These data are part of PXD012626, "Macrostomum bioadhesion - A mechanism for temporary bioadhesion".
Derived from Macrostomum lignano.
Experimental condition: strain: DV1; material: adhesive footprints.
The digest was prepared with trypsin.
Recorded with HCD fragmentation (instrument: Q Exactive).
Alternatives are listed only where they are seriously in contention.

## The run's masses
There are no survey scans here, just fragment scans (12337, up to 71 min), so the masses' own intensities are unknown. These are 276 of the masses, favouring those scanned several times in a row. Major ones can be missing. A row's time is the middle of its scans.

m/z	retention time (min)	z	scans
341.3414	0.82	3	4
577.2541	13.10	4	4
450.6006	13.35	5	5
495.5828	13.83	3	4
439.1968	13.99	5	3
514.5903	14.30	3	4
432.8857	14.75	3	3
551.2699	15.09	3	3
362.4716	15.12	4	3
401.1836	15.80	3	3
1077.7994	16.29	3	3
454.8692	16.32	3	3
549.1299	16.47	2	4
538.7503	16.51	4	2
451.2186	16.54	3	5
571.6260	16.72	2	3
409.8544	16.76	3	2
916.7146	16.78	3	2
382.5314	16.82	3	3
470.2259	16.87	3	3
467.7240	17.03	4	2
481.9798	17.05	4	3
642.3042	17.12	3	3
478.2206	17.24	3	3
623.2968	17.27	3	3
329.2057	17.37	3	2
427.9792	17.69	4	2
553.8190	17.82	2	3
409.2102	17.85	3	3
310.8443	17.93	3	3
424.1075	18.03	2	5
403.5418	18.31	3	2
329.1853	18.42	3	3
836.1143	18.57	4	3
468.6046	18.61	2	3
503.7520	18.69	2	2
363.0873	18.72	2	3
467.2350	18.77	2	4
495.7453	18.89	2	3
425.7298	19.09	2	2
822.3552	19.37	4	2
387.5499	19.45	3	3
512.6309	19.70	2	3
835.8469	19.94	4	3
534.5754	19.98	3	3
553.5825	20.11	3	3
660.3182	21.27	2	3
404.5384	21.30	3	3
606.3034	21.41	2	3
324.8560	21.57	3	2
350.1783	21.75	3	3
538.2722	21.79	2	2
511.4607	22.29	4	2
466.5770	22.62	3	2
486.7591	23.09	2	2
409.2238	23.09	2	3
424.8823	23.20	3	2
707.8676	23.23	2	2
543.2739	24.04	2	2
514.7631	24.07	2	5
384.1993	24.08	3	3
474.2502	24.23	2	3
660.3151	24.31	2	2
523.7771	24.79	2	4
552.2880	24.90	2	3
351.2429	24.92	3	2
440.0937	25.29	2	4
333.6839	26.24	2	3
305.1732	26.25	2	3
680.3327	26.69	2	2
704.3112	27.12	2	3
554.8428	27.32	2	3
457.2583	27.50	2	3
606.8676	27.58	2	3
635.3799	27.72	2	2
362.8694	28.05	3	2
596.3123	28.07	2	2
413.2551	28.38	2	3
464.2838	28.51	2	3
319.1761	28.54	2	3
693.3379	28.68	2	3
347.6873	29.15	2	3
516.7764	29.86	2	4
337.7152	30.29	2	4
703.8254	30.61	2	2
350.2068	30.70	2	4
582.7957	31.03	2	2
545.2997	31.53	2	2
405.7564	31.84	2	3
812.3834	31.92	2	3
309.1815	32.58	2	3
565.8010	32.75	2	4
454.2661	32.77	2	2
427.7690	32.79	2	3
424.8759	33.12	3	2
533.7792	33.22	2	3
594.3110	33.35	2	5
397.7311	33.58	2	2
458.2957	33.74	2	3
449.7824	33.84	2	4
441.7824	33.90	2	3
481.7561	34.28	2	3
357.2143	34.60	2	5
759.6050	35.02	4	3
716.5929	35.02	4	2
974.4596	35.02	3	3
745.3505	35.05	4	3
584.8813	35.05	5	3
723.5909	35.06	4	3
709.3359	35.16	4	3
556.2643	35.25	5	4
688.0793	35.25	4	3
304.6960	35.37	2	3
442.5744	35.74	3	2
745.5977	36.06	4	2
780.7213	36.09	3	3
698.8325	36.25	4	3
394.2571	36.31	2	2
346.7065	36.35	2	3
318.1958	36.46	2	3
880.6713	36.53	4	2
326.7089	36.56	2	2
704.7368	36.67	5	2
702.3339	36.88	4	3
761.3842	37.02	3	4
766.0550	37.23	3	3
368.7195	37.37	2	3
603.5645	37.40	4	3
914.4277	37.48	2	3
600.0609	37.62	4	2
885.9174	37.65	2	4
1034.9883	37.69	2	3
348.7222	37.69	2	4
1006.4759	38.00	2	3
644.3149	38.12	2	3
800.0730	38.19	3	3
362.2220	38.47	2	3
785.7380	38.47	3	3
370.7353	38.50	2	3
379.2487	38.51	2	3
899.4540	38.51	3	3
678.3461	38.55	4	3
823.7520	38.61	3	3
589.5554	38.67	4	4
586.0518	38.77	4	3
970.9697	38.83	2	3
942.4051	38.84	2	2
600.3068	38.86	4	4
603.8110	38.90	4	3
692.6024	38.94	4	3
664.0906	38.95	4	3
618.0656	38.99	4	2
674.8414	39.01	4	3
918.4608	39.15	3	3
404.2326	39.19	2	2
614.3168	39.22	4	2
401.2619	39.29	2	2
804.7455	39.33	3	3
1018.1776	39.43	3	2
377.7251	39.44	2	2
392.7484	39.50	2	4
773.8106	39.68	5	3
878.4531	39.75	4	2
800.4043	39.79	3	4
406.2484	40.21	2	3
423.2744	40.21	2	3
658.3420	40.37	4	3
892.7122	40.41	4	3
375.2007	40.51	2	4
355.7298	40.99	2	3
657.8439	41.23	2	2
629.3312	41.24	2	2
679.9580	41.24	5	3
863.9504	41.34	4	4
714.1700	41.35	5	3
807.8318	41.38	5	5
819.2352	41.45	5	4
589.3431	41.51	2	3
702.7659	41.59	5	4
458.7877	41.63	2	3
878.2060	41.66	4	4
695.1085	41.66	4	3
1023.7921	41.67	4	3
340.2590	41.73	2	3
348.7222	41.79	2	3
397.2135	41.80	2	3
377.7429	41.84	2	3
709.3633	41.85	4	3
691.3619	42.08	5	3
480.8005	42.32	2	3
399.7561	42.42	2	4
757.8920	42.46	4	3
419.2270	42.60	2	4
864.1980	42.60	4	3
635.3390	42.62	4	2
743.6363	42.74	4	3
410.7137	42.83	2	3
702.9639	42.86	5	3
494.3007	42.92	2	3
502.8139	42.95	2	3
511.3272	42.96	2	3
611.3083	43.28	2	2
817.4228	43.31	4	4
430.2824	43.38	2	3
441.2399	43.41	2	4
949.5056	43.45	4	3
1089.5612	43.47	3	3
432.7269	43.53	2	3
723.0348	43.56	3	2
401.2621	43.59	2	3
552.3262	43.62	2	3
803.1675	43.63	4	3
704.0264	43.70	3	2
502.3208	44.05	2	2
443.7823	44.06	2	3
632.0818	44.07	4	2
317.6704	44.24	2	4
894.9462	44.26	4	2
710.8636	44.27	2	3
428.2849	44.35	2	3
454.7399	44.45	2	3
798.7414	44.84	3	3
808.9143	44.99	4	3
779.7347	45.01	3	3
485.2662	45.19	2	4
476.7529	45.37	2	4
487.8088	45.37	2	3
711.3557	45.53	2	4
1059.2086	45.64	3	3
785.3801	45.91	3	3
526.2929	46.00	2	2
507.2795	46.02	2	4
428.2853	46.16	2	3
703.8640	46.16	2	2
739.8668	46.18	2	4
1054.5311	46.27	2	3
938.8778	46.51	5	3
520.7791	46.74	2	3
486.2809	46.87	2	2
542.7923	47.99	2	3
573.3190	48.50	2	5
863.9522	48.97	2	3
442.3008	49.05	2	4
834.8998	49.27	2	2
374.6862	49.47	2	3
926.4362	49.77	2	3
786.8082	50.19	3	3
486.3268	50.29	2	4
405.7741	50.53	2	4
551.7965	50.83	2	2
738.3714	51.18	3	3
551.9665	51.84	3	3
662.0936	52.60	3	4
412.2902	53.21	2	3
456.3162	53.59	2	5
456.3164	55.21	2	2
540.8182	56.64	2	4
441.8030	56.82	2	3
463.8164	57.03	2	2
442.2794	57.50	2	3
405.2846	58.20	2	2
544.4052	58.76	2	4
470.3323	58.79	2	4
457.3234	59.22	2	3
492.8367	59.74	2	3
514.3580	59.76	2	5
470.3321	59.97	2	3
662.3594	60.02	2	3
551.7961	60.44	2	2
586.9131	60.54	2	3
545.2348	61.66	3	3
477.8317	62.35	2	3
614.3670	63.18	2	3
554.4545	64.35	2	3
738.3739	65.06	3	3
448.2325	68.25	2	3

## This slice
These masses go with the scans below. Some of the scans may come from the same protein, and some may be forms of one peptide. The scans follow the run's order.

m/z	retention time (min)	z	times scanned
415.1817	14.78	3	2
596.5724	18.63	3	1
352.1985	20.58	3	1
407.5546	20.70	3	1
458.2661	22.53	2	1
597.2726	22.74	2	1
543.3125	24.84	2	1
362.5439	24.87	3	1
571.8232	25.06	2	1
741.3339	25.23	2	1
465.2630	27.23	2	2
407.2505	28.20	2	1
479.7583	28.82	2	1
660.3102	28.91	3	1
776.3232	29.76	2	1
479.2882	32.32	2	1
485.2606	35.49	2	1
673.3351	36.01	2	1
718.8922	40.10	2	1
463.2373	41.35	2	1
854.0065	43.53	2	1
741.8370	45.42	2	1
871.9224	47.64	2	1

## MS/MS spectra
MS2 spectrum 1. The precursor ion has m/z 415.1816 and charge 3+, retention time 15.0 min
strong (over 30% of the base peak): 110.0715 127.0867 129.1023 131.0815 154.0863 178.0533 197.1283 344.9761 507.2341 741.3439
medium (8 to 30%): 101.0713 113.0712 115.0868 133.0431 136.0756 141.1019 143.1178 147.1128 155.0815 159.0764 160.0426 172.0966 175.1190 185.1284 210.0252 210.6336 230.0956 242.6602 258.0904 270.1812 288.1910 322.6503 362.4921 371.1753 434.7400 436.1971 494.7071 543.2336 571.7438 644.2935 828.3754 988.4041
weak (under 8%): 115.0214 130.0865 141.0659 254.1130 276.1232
Fragment ions:
mz,ion
175.1190,y1
436.1971,y3
507.2341,y4
644.2935,y5
322.6503,y5²⁺
741.3439,y6
371.1753,y6²⁺
828.3754,y7
988.4041,y8
494.7071,y8²⁺
543.2336,y9²⁺
362.4921,y9³⁺
571.7438,y10²⁺
159.0764,b2
141.0659,b2-H2O
131.0815,a2
110.0715,immonium H
133.0431,immonium C(cam)
Putative peptide: TGPC(cam)SPHATC(cam)R 99%
From: Uncharacterized protein (BOX15_Mlig025420g2, A0A267GDJ0)

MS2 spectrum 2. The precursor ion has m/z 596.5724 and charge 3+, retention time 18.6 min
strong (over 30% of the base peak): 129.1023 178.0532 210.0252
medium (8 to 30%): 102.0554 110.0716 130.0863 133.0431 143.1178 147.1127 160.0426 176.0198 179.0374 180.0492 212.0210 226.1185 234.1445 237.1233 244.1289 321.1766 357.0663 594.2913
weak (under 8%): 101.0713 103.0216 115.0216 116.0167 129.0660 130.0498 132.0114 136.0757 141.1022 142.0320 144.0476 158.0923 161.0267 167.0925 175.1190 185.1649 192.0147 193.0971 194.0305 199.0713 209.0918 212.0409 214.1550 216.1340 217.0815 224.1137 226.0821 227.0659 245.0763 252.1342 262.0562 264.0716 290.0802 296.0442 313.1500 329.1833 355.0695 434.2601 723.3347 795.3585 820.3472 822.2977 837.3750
Fragment ions:
mz,ion
147.1127,y1
234.1445,y2
321.1766,y3
434.2601,y4
594.2913,y5
723.3347,y6
837.3750,y7
244.1289,b2
822.2977,b7
129.1023,y1-H2O
130.0863,y1-NH3
820.3472,y7-NH3
226.1185,b2-H2O
313.1500,b3-H2O
216.1340,a2
102.0554,immonium E
133.0431,immonium C(cam)
Putative peptide: DKSSC(cam)EDENEC(cam)LSSK 99%
From: Uncharacterized protein (BOX15_Mlig025420g2, A0A267GDJ0)

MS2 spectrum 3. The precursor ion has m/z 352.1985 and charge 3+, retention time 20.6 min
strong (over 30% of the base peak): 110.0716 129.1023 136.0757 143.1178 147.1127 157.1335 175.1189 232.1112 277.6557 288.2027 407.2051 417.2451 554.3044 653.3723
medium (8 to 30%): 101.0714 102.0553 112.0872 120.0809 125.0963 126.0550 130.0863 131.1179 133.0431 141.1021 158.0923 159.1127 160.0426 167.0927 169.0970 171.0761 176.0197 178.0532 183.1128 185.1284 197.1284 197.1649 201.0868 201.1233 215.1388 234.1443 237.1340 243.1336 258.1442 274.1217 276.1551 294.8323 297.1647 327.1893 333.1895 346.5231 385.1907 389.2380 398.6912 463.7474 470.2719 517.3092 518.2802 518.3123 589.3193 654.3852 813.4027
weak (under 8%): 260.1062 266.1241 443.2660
Fragment ions:
mz,ion
175.1189,y1
288.2027,y2
417.2451,y3
554.3044,y4
277.6557,y4²⁺
653.3723,y5
327.1893,y5²⁺
813.4027,y6
407.2051,y6²⁺
463.7474,y7²⁺
158.0923,y1-NH3
398.6912,y6-NH3²⁺
385.1907,b3-NH3
346.5231,precursor-NH3³⁺
102.0553,immonium E
110.0716,immonium H
112.0872,immonium R-NH3
133.0431,immonium C(cam)
Putative peptide: KIC(cam)VHELR 99%
From: Uncharacterized protein (BOX15_Mlig025420g2, A0A267GDJ0)

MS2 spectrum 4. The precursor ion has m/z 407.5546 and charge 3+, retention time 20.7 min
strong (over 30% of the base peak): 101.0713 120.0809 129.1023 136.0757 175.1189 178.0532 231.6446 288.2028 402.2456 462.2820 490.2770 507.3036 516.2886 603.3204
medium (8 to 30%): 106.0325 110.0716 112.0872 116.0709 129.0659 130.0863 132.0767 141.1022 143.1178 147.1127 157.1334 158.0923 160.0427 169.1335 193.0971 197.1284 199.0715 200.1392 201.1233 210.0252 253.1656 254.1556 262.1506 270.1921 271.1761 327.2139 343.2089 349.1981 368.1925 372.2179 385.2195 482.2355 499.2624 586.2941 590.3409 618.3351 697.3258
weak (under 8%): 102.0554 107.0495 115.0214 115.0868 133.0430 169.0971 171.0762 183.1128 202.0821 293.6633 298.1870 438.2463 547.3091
Fragment ions:
mz,ion
175.1189,y1
288.2028,y2
402.2456,y3
516.2886,y4
603.3204,y5
270.1921,b2
327.2139,b3
490.2770,b4
618.3351,b5
158.0923,y1-NH3
271.1761,y2-NH3
385.2195,y3-NH3
499.2624,y4-NH3
586.2941,y5-NH3
253.1656,b2-NH3
462.2820,a4
590.3409,a5
101.0713,immonium Q
112.0872,immonium R-NH3
136.0757,immonium Y
Putative peptide: LRGYQSNNLR 99%
From: CUB domain-containing protein (A0A1I8GBD5)

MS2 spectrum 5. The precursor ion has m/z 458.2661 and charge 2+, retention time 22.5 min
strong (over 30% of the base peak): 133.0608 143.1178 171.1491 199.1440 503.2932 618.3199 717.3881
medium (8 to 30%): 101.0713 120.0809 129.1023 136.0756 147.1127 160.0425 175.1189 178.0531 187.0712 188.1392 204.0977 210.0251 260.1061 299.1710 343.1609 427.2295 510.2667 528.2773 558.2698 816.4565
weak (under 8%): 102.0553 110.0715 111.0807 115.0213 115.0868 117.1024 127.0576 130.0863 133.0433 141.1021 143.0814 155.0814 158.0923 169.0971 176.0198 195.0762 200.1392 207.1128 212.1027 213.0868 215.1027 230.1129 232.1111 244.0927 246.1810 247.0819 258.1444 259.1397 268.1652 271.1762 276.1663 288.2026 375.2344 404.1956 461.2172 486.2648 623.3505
Fragment ions:
mz,ion
175.1189,y1
276.1663,y2
375.2344,y3
503.2932,y4
618.3199,y5
717.3881,y6
816.4565,y7
199.1440,b2
158.0923,y1-NH3
259.1397,y2-NH3
486.2648,y4-NH3
171.1491,a2
215.1027,int(VD)
244.0927,int(DQ)
343.1609,int(VDQ)
101.0713,immonium Q
Putative peptide: VVVDQVTR 99%
From: Uncharacterized protein (BOX15_Mlig025420g2, A0A267GDJ0)

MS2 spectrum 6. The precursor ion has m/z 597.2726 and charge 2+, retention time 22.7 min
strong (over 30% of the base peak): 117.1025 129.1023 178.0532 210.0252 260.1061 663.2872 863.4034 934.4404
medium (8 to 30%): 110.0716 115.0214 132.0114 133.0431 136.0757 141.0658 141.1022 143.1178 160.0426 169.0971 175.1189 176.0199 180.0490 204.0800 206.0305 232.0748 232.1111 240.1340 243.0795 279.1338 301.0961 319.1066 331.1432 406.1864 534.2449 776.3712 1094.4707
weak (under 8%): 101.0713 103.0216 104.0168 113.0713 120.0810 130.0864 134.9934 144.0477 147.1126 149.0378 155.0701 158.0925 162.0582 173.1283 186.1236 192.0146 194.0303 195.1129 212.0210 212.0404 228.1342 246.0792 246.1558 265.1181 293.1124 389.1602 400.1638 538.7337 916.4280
Fragment ions:
mz,ion
175.1189,y1
246.1558,y2
406.1864,y3
534.2449,y4
663.2872,y5
776.3712,y6
863.4034,y7
934.4404,y8
1094.4707,y9
260.1061,b2
331.1432,b3
158.0925,y1-NH3
389.1602,y3-NH3
916.4280,y8-H2O
538.7337,y9-H2O²⁺
400.1638,b4-H2O
232.1111,a2
301.0961,int(C(cam)AS-H2O)
319.1066,int(C(cam)AS)
101.0713,immonium Q
133.0431,immonium C(cam)
Putative peptide: VC(cam)ASIEQC(cam)AR 99%
From: Uncharacterized protein (BOX15_Mlig025420g2, A0A267GDJ0)

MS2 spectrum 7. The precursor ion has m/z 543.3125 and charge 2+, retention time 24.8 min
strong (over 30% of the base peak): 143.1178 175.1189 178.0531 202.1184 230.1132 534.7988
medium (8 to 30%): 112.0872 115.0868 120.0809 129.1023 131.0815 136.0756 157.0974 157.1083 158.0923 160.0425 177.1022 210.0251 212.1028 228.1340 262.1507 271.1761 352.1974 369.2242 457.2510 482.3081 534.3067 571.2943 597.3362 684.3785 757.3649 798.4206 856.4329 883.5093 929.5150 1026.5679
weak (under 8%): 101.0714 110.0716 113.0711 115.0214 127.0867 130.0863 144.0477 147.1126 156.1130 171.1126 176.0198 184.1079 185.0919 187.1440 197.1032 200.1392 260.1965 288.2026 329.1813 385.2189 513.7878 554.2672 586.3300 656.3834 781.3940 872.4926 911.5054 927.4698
Fragment ions:
mz,ion
175.1189,y1
288.2026,y2
872.4926,y8
929.5150,y9
457.2510,b5
571.2943,b6
684.3785,b7
798.4206,b8
911.5054,b9
157.1083,y1-H2O
158.0923,y1-NH3
271.1761,y2-NH3
385.2189,y3-NH3
197.1032,b2-NH3
554.2672,b6-NH3
781.3940,b8-NH3
656.3834,a7
883.5093,a9
534.3067,precursor-H2O²⁺
534.7988,precursor-NH3²⁺
112.0872,immonium R-NH3
Putative peptide: RGGSVNLNLR 99%
From: CUB domain-containing protein (A0A1I8GBD5)

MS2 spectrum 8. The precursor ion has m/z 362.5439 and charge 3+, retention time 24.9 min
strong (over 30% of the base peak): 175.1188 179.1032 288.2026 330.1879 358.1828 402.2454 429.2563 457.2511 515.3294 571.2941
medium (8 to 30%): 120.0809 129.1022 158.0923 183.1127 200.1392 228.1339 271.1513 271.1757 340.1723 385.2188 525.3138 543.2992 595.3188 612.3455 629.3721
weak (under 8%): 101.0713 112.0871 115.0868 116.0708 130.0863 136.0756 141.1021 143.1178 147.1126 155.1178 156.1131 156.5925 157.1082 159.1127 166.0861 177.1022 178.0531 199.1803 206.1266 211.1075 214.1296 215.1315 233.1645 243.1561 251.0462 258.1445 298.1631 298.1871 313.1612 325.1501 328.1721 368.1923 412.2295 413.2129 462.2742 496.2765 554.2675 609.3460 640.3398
The same neutral mass as scan 7, in a different charge state and at about the same time. The peaks in common include scan 7's b5, b6, y1 and y2.
Fragment ions:
mz,ion
175.1188,y1
288.2026,y2
402.2454,y3
515.3294,y4
629.3721,y5
214.1296,b2
271.1513,b3
358.1828,b4
457.2511,b5
571.2941,b6
157.1082,y1-H2O
158.0923,y1-NH3
271.1757,y2-NH3
385.2188,y3-NH3
612.3455,y5-NH3
340.1723,b4-H2O
554.2675,b6-NH3
243.1561,a3
330.1879,a4
429.2563,a5
543.2992,a6
200.1392,int(NL-CO)
228.1339,int(NL)
112.0871,immonium R-NH3
Putative peptide: RGGSVNLNLR 99%
From: CUB domain-containing protein (A0A1I8GBD5)

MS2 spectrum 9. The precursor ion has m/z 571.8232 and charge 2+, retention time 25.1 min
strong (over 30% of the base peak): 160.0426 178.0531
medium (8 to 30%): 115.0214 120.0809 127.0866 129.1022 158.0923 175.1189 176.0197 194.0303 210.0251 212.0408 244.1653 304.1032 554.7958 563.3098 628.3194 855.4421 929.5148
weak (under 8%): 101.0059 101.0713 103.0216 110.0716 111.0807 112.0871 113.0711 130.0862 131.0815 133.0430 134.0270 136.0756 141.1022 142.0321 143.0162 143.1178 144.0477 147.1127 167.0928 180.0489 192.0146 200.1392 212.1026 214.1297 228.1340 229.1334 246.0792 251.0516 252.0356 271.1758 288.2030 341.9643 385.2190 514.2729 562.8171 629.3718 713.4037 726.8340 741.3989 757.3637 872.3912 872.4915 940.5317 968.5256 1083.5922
Compared with scan 7, the neutral mass is about 57.02 Da heavier. The peaks in common include that scan's y1, y2, y8 and y9. Moved by the same mass: that scan's b5 to 514.2729, b6 to 628.3194, b7 to 741.3989, b8 to 855.4421, b9 to 968.5256.
Fragment ions:
mz,ion
175.1189,y1
288.2030,y2
629.3718,y5
872.4915,y8
929.5148,y9
214.1297,b1
514.2729,b5
628.3194,b6
741.3989,b7
855.4421,b8
968.5256,b9
158.0923,y1-NH3
271.1758,y2-NH3
385.2190,y3-NH3
713.4037,a7
940.5317,a9
562.8171,precursor-H2O²⁺
563.3098,precursor-NH3²⁺
112.0871,immonium R-NH3
Putative peptide: (cam)-RGGSVNLNLR 65%
From: CUB domain-containing protein (A0A1I8GBD5), if the peptide is right

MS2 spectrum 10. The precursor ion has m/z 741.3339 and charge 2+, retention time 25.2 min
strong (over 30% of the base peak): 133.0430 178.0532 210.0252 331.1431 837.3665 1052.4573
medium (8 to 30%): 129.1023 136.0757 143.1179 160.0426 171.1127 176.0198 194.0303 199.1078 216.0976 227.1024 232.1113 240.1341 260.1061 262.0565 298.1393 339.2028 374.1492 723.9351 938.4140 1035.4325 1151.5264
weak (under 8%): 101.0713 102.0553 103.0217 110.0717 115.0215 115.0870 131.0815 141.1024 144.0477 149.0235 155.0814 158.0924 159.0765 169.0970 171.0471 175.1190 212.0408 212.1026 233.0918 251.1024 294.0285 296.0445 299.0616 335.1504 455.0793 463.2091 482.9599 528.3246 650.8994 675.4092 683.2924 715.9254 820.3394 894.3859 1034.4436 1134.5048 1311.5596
Fragment ions:
mz,ion
175.1190,y1
335.1504,y2
463.2091,y3
683.2924,y5
837.3665,y7
938.4140,y8
1052.4573,y9
1151.5264,y10
1311.5596,y11
171.1127,b2
331.1431,b3
158.0924,y1-NH3
820.3394,y7-NH3
1034.4436,y9-H2O
1035.4325,y9-NH3
1134.5048,y10-NH3
143.1179,a2
212.1026,int(PGG)
374.1492,int(C(cam)VN)
101.0713,immonium Q
133.0430,immonium C(cam)
136.0757,immonium Y
Putative peptide: AVC(cam)VNTPGGYQC(cam)R 99%
From: a variant or close relative of Uncharacterized protein (BOX15_Mlig025420g2, A0A267GDJ0)

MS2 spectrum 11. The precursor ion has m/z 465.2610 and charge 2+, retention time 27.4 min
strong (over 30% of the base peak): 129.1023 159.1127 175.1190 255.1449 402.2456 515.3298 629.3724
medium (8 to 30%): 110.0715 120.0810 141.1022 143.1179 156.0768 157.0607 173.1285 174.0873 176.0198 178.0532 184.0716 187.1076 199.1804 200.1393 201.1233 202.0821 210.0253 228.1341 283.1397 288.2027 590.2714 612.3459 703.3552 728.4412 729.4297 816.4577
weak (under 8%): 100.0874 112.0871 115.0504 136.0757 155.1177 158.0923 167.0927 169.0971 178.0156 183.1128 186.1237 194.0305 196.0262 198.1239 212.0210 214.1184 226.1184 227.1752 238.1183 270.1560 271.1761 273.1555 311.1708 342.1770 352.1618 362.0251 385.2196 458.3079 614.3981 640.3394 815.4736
Compared with scan 8, this peptide measures about 156.10 Da lighter. Shared peaks include that scan's y1, y2, y3, y4 and y5. Moved by the same mass: that scan's b3 to 115.0504 (b2 here), b4 to 202.0821 (b3 here).
Fragment ions:
mz,ion
175.1190,y1
288.2027,y2
402.2456,y3
515.3298,y4
629.3724,y5
728.4412,y6
815.4736,y7
115.0504,b2
202.0821,b3
158.0923,y1-NH3
271.1761,y2-NH3
385.2196,y3-NH3
612.3459,y5-NH3
184.0716,b3-H2O
283.1397,b4-H2O
174.0873,a3
342.1770,int(NLN)
112.0871,immonium R-NH3
Putative peptide: GGSVNLNLR 99%
From: CUB domain-containing protein (A0A1I8GBD5)

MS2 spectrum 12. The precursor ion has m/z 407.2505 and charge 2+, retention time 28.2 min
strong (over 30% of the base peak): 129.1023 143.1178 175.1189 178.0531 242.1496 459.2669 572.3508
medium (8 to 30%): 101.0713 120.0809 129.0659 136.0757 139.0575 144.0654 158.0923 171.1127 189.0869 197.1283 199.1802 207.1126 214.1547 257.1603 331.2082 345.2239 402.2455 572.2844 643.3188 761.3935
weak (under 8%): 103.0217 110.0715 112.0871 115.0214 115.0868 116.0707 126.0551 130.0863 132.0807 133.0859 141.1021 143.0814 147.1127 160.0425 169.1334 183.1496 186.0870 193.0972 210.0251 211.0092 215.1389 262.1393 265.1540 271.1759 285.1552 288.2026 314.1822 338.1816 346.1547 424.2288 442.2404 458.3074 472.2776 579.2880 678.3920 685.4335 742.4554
Fragment ions:
mz,ion
175.1189,y1
331.2082,y3
402.2455,y4
459.2669,y5
572.3508,y6
685.4335,y7
742.4554,y8
129.0659,b2
242.1496,b3
158.0923,y1-NH3
257.1603,y2-NH3
314.1822,y3-NH3
442.2404,y5-NH3
101.0713,a2
214.1547,a3
143.1178,int(GL-CO)
171.1127,int(GL)
186.0870,int(GAG)
285.1552,int(GAGV)
112.0871,immonium R-NH3
Putative peptide: AGLLGAGVR 99%
From: Uncharacterized protein (BOX15_Mlig025420g2, A0A267GDJ0)

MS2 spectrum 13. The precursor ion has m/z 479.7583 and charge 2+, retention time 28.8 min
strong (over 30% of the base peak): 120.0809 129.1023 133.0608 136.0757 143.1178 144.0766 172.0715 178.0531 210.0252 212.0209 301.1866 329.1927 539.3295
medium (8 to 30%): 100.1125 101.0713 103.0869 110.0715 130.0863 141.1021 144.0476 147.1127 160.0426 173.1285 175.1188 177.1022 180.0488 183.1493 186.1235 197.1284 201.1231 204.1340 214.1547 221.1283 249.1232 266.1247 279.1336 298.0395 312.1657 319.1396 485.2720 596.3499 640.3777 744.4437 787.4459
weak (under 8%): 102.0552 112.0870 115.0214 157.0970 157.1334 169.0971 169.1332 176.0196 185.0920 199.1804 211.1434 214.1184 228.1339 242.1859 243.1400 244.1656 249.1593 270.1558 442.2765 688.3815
Fragment ions:
mz,ion
175.1188,y1
329.1927,y3
442.2765,y4
539.3295,y5
640.3777,y6
787.4459,y7
172.0715,b2
319.1396,b3
312.1657,y3-NH3
144.0766,a2
112.0870,immonium R-NH3
120.0809,immonium F
Putative peptide: (cam)-GGFTPIPGR 70%
From: Uncharacterized protein (BOX15_Mlig025420g2, A0A267GDJ0), if the peptide is right

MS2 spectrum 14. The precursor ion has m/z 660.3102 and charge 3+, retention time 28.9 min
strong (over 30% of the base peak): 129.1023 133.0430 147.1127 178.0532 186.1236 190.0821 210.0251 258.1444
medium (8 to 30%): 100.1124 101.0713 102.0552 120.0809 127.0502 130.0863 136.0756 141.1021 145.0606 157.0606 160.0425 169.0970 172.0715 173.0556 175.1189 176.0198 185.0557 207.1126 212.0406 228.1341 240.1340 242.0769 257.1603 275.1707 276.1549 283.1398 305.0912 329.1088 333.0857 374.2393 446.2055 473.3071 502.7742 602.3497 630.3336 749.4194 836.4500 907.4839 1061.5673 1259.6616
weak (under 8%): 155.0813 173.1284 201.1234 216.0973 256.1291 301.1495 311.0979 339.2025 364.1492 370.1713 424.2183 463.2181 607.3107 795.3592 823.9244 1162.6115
Fragment ions:
mz,ion
147.1127,y1
275.1707,y2
374.2393,y3
473.3071,y4
602.3497,y5
749.4194,y6
836.4500,y7
907.4839,y8
502.7742,y9²⁺
1061.5673,y10
1162.6115,y11
1259.6616,y12
630.3336,y12²⁺
823.9244,y16²⁺
173.0556,b2
333.0857,b3
129.1023,y1-H2O
130.0863,y1-NH3
257.1603,y2-H2O
258.1444,y2-NH3
145.0606,a2
305.0912,a3
256.1291,int(PTG)
301.1495,int(DGK)
364.1492,int(SFE)
424.2183,int(PTGPA)
463.2181,int(SFEV)
101.0713,immonium Q
102.0552,immonium E
120.0809,immonium F
133.0430,immonium C(cam)
Putative peptide: DGC(cam)SDGKPTGPASFEVVQK 99%
From: Uncharacterized protein (BOX15_Mlig025420g2, A0A267GDJ0)

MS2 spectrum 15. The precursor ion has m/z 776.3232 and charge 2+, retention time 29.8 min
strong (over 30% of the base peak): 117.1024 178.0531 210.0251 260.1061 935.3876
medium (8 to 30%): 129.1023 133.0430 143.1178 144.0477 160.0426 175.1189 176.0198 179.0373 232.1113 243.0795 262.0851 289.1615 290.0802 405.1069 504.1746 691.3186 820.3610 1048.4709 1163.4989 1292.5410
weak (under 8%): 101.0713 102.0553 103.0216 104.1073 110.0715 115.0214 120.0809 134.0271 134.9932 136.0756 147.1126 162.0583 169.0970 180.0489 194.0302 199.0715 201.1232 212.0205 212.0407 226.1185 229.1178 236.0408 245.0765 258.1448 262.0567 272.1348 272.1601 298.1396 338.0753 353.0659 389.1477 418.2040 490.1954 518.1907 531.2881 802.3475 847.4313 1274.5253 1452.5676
Fragment ions:
mz,ion
175.1189,y1
289.1615,y2
418.2040,y3
531.2881,y4
691.3186,y5
820.3610,y6
935.3876,y7
1048.4709,y8
1163.4989,y9
1292.5410,y10
1452.5676,y11
260.1061,b2
389.1477,b3
504.1746,b4
272.1348,y2-NH3
802.3475,y6-H2O
1274.5253,y10-H2O
232.1113,a2
405.1069,int(C(cam)ED)
518.1907,int(C(cam)EDI)
102.0553,immonium E
133.0430,immonium C(cam)
Putative peptide: VC(cam)EDIDEC(cam)LENR 99%
From: Uncharacterized protein (BOX15_Mlig025420g2, A0A267GDJ0)

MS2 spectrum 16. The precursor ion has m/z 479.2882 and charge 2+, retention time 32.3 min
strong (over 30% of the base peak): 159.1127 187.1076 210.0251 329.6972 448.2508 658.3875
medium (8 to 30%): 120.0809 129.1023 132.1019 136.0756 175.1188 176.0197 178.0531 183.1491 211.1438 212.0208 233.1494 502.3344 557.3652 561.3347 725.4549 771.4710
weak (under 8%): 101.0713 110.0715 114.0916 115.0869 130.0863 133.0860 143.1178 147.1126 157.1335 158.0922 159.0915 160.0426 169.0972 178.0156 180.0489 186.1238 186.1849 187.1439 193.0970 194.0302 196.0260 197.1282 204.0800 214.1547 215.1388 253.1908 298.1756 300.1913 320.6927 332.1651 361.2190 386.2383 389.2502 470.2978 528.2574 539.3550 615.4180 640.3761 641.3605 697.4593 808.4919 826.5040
Fragment ions:
mz,ion
175.1188,y1
361.2190,y3
448.2508,y4
561.3347,y5
658.3875,y6
329.6972,y6²⁺
771.4710,y7
386.2383,y7²⁺
187.1076,b2
300.1913,b3
158.0922,y1-NH3
640.3761,y6-H2O
641.3605,y6-NH3
320.6927,y6-H2O²⁺
169.0972,b2-H2O
159.1127,a2
183.1491,int(LP-CO)
211.1438,int(LP)
298.1756,int(PLS)
Putative peptide: SVLPLSSVR 99%
From: Uncharacterized protein (BOX15_Mlig025420g2, A0A267GDJ0)

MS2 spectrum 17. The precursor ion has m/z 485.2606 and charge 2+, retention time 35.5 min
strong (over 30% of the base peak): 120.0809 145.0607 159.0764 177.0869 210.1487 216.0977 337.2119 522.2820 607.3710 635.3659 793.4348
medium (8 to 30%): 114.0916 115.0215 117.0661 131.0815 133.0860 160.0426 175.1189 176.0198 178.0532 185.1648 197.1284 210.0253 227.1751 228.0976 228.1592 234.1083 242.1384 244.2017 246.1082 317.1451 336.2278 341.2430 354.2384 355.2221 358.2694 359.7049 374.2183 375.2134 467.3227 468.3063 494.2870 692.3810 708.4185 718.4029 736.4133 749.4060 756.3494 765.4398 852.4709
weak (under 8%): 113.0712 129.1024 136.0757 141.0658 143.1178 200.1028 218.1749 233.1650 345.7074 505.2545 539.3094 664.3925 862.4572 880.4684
Fragment ions:
mz,ion
177.0869,y2
234.1083,y3
375.2134,b3
522.2820,b4
635.3659,b5
736.4133,b6
793.4348,b7
880.4684,b8
159.0764,y2-H2O
216.0977,y3-H2O
317.1451,y4-H2O
505.2545,b4-NH3
718.4029,b6-H2O
359.7049,b6-H2O²⁺
862.4572,b8-H2O
494.2870,a4
607.3710,a5
708.4185,a6
765.4398,a7
852.4709,a8
117.0661,int(GS-CO)
145.0607,int(GS)
228.0976,int(TGS-H2O)
246.1082,int(TGS)
120.0809,immonium F
Putative peptide: RAFFLTGSA 99%
From: CUB domain-containing protein (A0A1I8GBD5)

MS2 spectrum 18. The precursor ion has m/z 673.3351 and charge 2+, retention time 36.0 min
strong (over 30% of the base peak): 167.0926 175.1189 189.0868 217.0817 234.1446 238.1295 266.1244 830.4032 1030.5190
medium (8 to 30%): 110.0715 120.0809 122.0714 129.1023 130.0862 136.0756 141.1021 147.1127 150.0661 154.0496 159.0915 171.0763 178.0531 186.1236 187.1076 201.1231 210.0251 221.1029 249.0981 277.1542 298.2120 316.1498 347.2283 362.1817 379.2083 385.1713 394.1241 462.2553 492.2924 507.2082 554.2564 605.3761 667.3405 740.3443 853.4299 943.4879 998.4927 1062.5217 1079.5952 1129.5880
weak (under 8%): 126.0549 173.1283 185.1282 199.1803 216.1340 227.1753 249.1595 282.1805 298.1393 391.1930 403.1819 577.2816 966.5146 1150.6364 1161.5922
Fragment ions:
mz,ion
175.1189,y1
391.1930,y3
554.2564,y4
667.3405,y5
830.4032,y6
943.4879,y7
1030.5190,y8
1129.5880,y9
217.0817,b2
316.1498,b3
403.1819,b4
298.1393,b3-H2O
385.1713,b4-H2O
189.0868,a2
136.0756,immonium Y
Putative peptide: SEVSIYLYTDR 99%
From: CUB domain-containing protein (A0A1I8GBD5)

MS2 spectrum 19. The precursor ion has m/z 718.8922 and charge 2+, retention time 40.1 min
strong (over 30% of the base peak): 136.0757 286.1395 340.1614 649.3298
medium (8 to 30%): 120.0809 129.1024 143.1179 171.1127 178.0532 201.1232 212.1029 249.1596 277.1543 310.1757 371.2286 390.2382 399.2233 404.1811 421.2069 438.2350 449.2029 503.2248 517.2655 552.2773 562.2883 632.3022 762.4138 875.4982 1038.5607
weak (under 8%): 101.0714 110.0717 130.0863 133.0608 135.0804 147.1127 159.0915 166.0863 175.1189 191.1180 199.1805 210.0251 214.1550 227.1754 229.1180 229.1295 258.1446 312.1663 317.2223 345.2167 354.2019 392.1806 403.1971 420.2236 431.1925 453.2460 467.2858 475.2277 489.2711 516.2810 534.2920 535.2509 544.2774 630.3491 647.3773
Fragment ions:
mz,ion
147.1127,y1
310.1757,y2
438.2350,y3
552.2773,y4
649.3298,y5
762.4138,y6
875.4982,y7
1038.5607,y8
171.1127,b2
286.1395,b3
399.2233,b4
562.2883,b5
129.1024,y1-H2O
130.0863,y1-NH3
420.2236,y3-H2O
421.2069,y3-NH3
535.2509,y4-NH3
632.3022,y5-NH3
544.2774,b5-H2O
143.1179,a2
258.1446,a3
371.2286,a4
534.2920,a5
199.1805,int(LL-CO)
201.1232,int(DL-CO)
212.1029,int(PN)
227.1754,int(LL)
229.1180,int(DL)
249.1596,int(LY-CO)
277.1543,int(LY)
340.1614,int(PNQ)
390.2382,int(LYL)
392.1806,int(DLY)
449.2029,int(GDLY)
453.2460,int(LPNQ)
503.2248,int(PNQY)
101.0714,immonium Q
136.0757,immonium Y
Putative peptide: LGDLYLLPNQYK 99%
From: Uncharacterized protein (BOX15_Mlig025420g2, A0A267GDJ0)

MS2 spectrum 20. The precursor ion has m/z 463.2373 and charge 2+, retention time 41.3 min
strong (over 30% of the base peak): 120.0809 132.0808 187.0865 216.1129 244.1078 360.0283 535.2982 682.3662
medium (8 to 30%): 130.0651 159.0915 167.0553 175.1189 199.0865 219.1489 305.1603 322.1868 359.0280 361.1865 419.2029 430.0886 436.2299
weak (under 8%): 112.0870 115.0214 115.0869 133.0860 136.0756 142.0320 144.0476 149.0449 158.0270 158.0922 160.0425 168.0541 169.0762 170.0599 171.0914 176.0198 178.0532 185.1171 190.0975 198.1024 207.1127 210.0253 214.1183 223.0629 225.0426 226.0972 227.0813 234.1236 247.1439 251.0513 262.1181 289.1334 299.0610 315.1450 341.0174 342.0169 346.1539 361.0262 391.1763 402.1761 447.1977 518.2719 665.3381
Fragment ions:
mz,ion
175.1189,y1
322.1868,y2
436.2299,y3
535.2982,y4
682.3662,y5
244.1078,b2
391.1763,b3
158.0922,y1-NH3
305.1603,y2-NH3
419.2029,y3-NH3
518.2719,y4-NH3
665.3381,y5-NH3
226.0972,b2-H2O
216.1129,a2
214.1183,int(VN)
219.1489,int(FV-CO)
234.1236,int(NF-CO)
247.1439,int(FV)
262.1181,int(NF)
361.1865,int(FVN)
112.0870,immonium R-NH3
120.0809,immonium F
159.0915,immonium W
Putative peptide: GWFVNFR 99%
From: Uncharacterized protein (BOX15_Mlig025420g2, A0A267GDJ0)

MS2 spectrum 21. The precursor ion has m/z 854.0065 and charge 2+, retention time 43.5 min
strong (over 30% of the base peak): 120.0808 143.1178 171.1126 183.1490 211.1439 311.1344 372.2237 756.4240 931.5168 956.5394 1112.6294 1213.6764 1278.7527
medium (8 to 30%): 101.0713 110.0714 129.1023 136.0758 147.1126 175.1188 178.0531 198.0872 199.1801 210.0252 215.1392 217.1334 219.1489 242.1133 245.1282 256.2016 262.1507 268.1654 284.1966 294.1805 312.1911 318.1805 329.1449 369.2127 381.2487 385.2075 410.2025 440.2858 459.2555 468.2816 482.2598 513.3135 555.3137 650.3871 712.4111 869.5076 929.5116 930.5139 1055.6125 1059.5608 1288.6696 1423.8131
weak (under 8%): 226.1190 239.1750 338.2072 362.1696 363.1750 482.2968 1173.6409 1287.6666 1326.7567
Fragment ions:
mz,ion
147.1126,y1
372.2237,y4
459.2555,y5
756.4240,y8
869.5076,y9
956.5394,y10
1055.6125,y11
1112.6294,y12
1213.6764,y13
1326.7567,y14
1423.8131,y15
712.4111,y15²⁺
171.1126,b2
284.1966,b3
381.2487,b4
129.1023,y1-H2O
555.3137,y6-NH3
143.1178,a2
256.2016,a3
183.1490,int(LP-CO)
211.1439,int(LP)
215.1392,int(IT)
226.1190,int(PGA)
242.1133,int(SPG)
294.1805,int(PIT-H2O)
312.1911,int(PIT)
369.2127,int(PITG)
385.2075,int(SLPS)
468.2816,int(PITGV)
482.2598,int(PSLSP)
Putative peptide: AVLPITGVSLPSLSPGAK 99%
From: Uncharacterized protein (BOX15_Mlig025420g2, A0A267GDJ0)

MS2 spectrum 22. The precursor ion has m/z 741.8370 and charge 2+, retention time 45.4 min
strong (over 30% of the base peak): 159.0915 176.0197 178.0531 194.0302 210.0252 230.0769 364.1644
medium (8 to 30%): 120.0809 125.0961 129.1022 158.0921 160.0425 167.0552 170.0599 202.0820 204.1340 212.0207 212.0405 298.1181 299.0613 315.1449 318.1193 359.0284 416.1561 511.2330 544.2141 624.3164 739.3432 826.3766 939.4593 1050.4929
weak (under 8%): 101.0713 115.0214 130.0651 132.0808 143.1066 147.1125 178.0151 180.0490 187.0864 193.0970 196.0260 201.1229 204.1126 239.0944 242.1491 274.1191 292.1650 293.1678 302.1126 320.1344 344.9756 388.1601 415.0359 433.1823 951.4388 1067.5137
Fragment ions:
mz,ion
147.1125,y1
204.1340,y2
364.1644,y3
511.2330,y4
624.3164,y5
739.3432,y6
826.3766,y7
939.4593,y8
1067.5137,y9
230.0769,b2
416.1561,b3
544.2141,b4
129.1022,y1-H2O
1050.4929,y9-NH3
202.0820,a2
388.1601,a3
201.1229,int(LS)
242.1491,int(QL)
274.1191,int(DW-CO)
302.1126,int(DW)
315.1449,int(WQ)
101.0713,immonium Q
120.0809,immonium F
159.0915,immonium W
Putative peptide: (cam)-GDWQLSDLFC(cam)GK 70%
From: Uncharacterized protein (BOX15_Mlig025420g2, A0A267GDJ0), if the peptide is right

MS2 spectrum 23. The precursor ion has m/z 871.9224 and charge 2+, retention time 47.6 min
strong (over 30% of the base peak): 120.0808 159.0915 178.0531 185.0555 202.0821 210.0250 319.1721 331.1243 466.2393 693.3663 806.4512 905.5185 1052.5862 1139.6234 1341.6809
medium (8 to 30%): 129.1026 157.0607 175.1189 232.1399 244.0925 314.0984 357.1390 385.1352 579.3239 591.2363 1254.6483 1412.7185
Fragment ions:
mz,ion
175.1189,y1
232.1399,y2
319.1721,y3
466.2393,y4
579.3239,y5
693.3663,y6
806.4512,y7
905.5185,y8
1052.5862,y9
1139.6234,y10
1254.6483,y11
1341.6809,y12
1412.7185,y13
202.0821,b2
331.1243,b3
185.0555,b2-NH3
314.0984,b3-NH3
385.1352,b4-NH3
244.0925,int(NE)
120.0808,immonium F
Putative peptide: SNEASDSFVLNLFSGR 99%
From: Very long-chain specific acyl-CoA dehydrogenase, mitochondrial (A0A1I8FXE1)

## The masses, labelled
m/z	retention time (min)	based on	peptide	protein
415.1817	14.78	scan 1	TGPC(cam)SPHATC(cam)R	Uncharacterized protein (A0A267GDJ0)
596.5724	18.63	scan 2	DKSSC(cam)EDENEC(cam)LSSK	Uncharacterized protein (A0A267GDJ0)
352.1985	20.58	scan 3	KIC(cam)VHELR	Uncharacterized protein (A0A267GDJ0)
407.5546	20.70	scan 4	LRGYQSNNLR	CUB domain-containing protein (A0A1I8GBD5)
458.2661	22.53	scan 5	VVVDQVTR	Uncharacterized protein (A0A267GDJ0)
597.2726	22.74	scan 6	VC(cam)ASIEQC(cam)AR	Uncharacterized protein (A0A267GDJ0)
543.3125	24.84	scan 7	RGGSVNLNLR	CUB domain-containing protein (A0A1I8GBD5)
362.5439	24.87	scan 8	RGGSVNLNLR	CUB domain-containing protein (A0A1I8GBD5)
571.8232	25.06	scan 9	(cam)-RGGSVNLNLR (uncertain)	CUB domain-containing protein (A0A1I8GBD5), if the peptide is right
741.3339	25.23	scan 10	AVC(cam)VNTPGGYQC(cam)R	a variant or close relative of Uncharacterized protein (A0A267GDJ0)
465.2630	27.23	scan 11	GGSVNLNLR	CUB domain-containing protein (A0A1I8GBD5)
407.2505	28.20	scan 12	AGLLGAGVR	Uncharacterized protein (A0A267GDJ0)
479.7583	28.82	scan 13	(cam)-GGFTPIPGR (uncertain)	Uncharacterized protein (A0A267GDJ0), if the peptide is right
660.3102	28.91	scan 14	DGC(cam)SDGKPTGPASFEVVQK	Uncharacterized protein (A0A267GDJ0)
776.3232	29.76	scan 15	VC(cam)EDIDEC(cam)LENR	Uncharacterized protein (A0A267GDJ0)
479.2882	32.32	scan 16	SVLPLSSVR	Uncharacterized protein (A0A267GDJ0)
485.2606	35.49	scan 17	RAFFLTGSA	CUB domain-containing protein (A0A1I8GBD5)
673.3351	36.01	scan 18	SEVSIYLYTDR	CUB domain-containing protein (A0A1I8GBD5)
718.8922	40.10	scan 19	LGDLYLLPNQYK	Uncharacterized protein (A0A267GDJ0)
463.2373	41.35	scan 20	GWFVNFR	Uncharacterized protein (A0A267GDJ0)
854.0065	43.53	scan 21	AVLPITGVSLPSLSPGAK	Uncharacterized protein (A0A267GDJ0)
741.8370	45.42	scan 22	(cam)-GDWQLSDLFC(cam)GK (uncertain)	Uncharacterized protein (A0A267GDJ0), if the peptide is right
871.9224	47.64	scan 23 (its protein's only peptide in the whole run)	SNEASDSFVLNLFSGR	Very long-chain specific acyl-CoA dehydrogenase, mitochondrial (A0A1I8FXE1) (rests on one peptide)

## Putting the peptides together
- Scans 1, 2, 3, 5, 6, 10, 12, 14, 15, 16, 19, 20 and 21: 13 peptides of Uncharacterized protein (BOX15_Mlig025420g2, A0A267GDJ0) or of its close relatives. Scans 13 and 22 may belong here too.
- Scans 4, 7, 8, 11, 17 and 18: 5 peptides of CUB domain-containing protein (A0A1I8GBD5). These scans cover residues 67-76, 103-112, 121-131 and 136-144 of its 144 residues. Scan 9 may belong here too.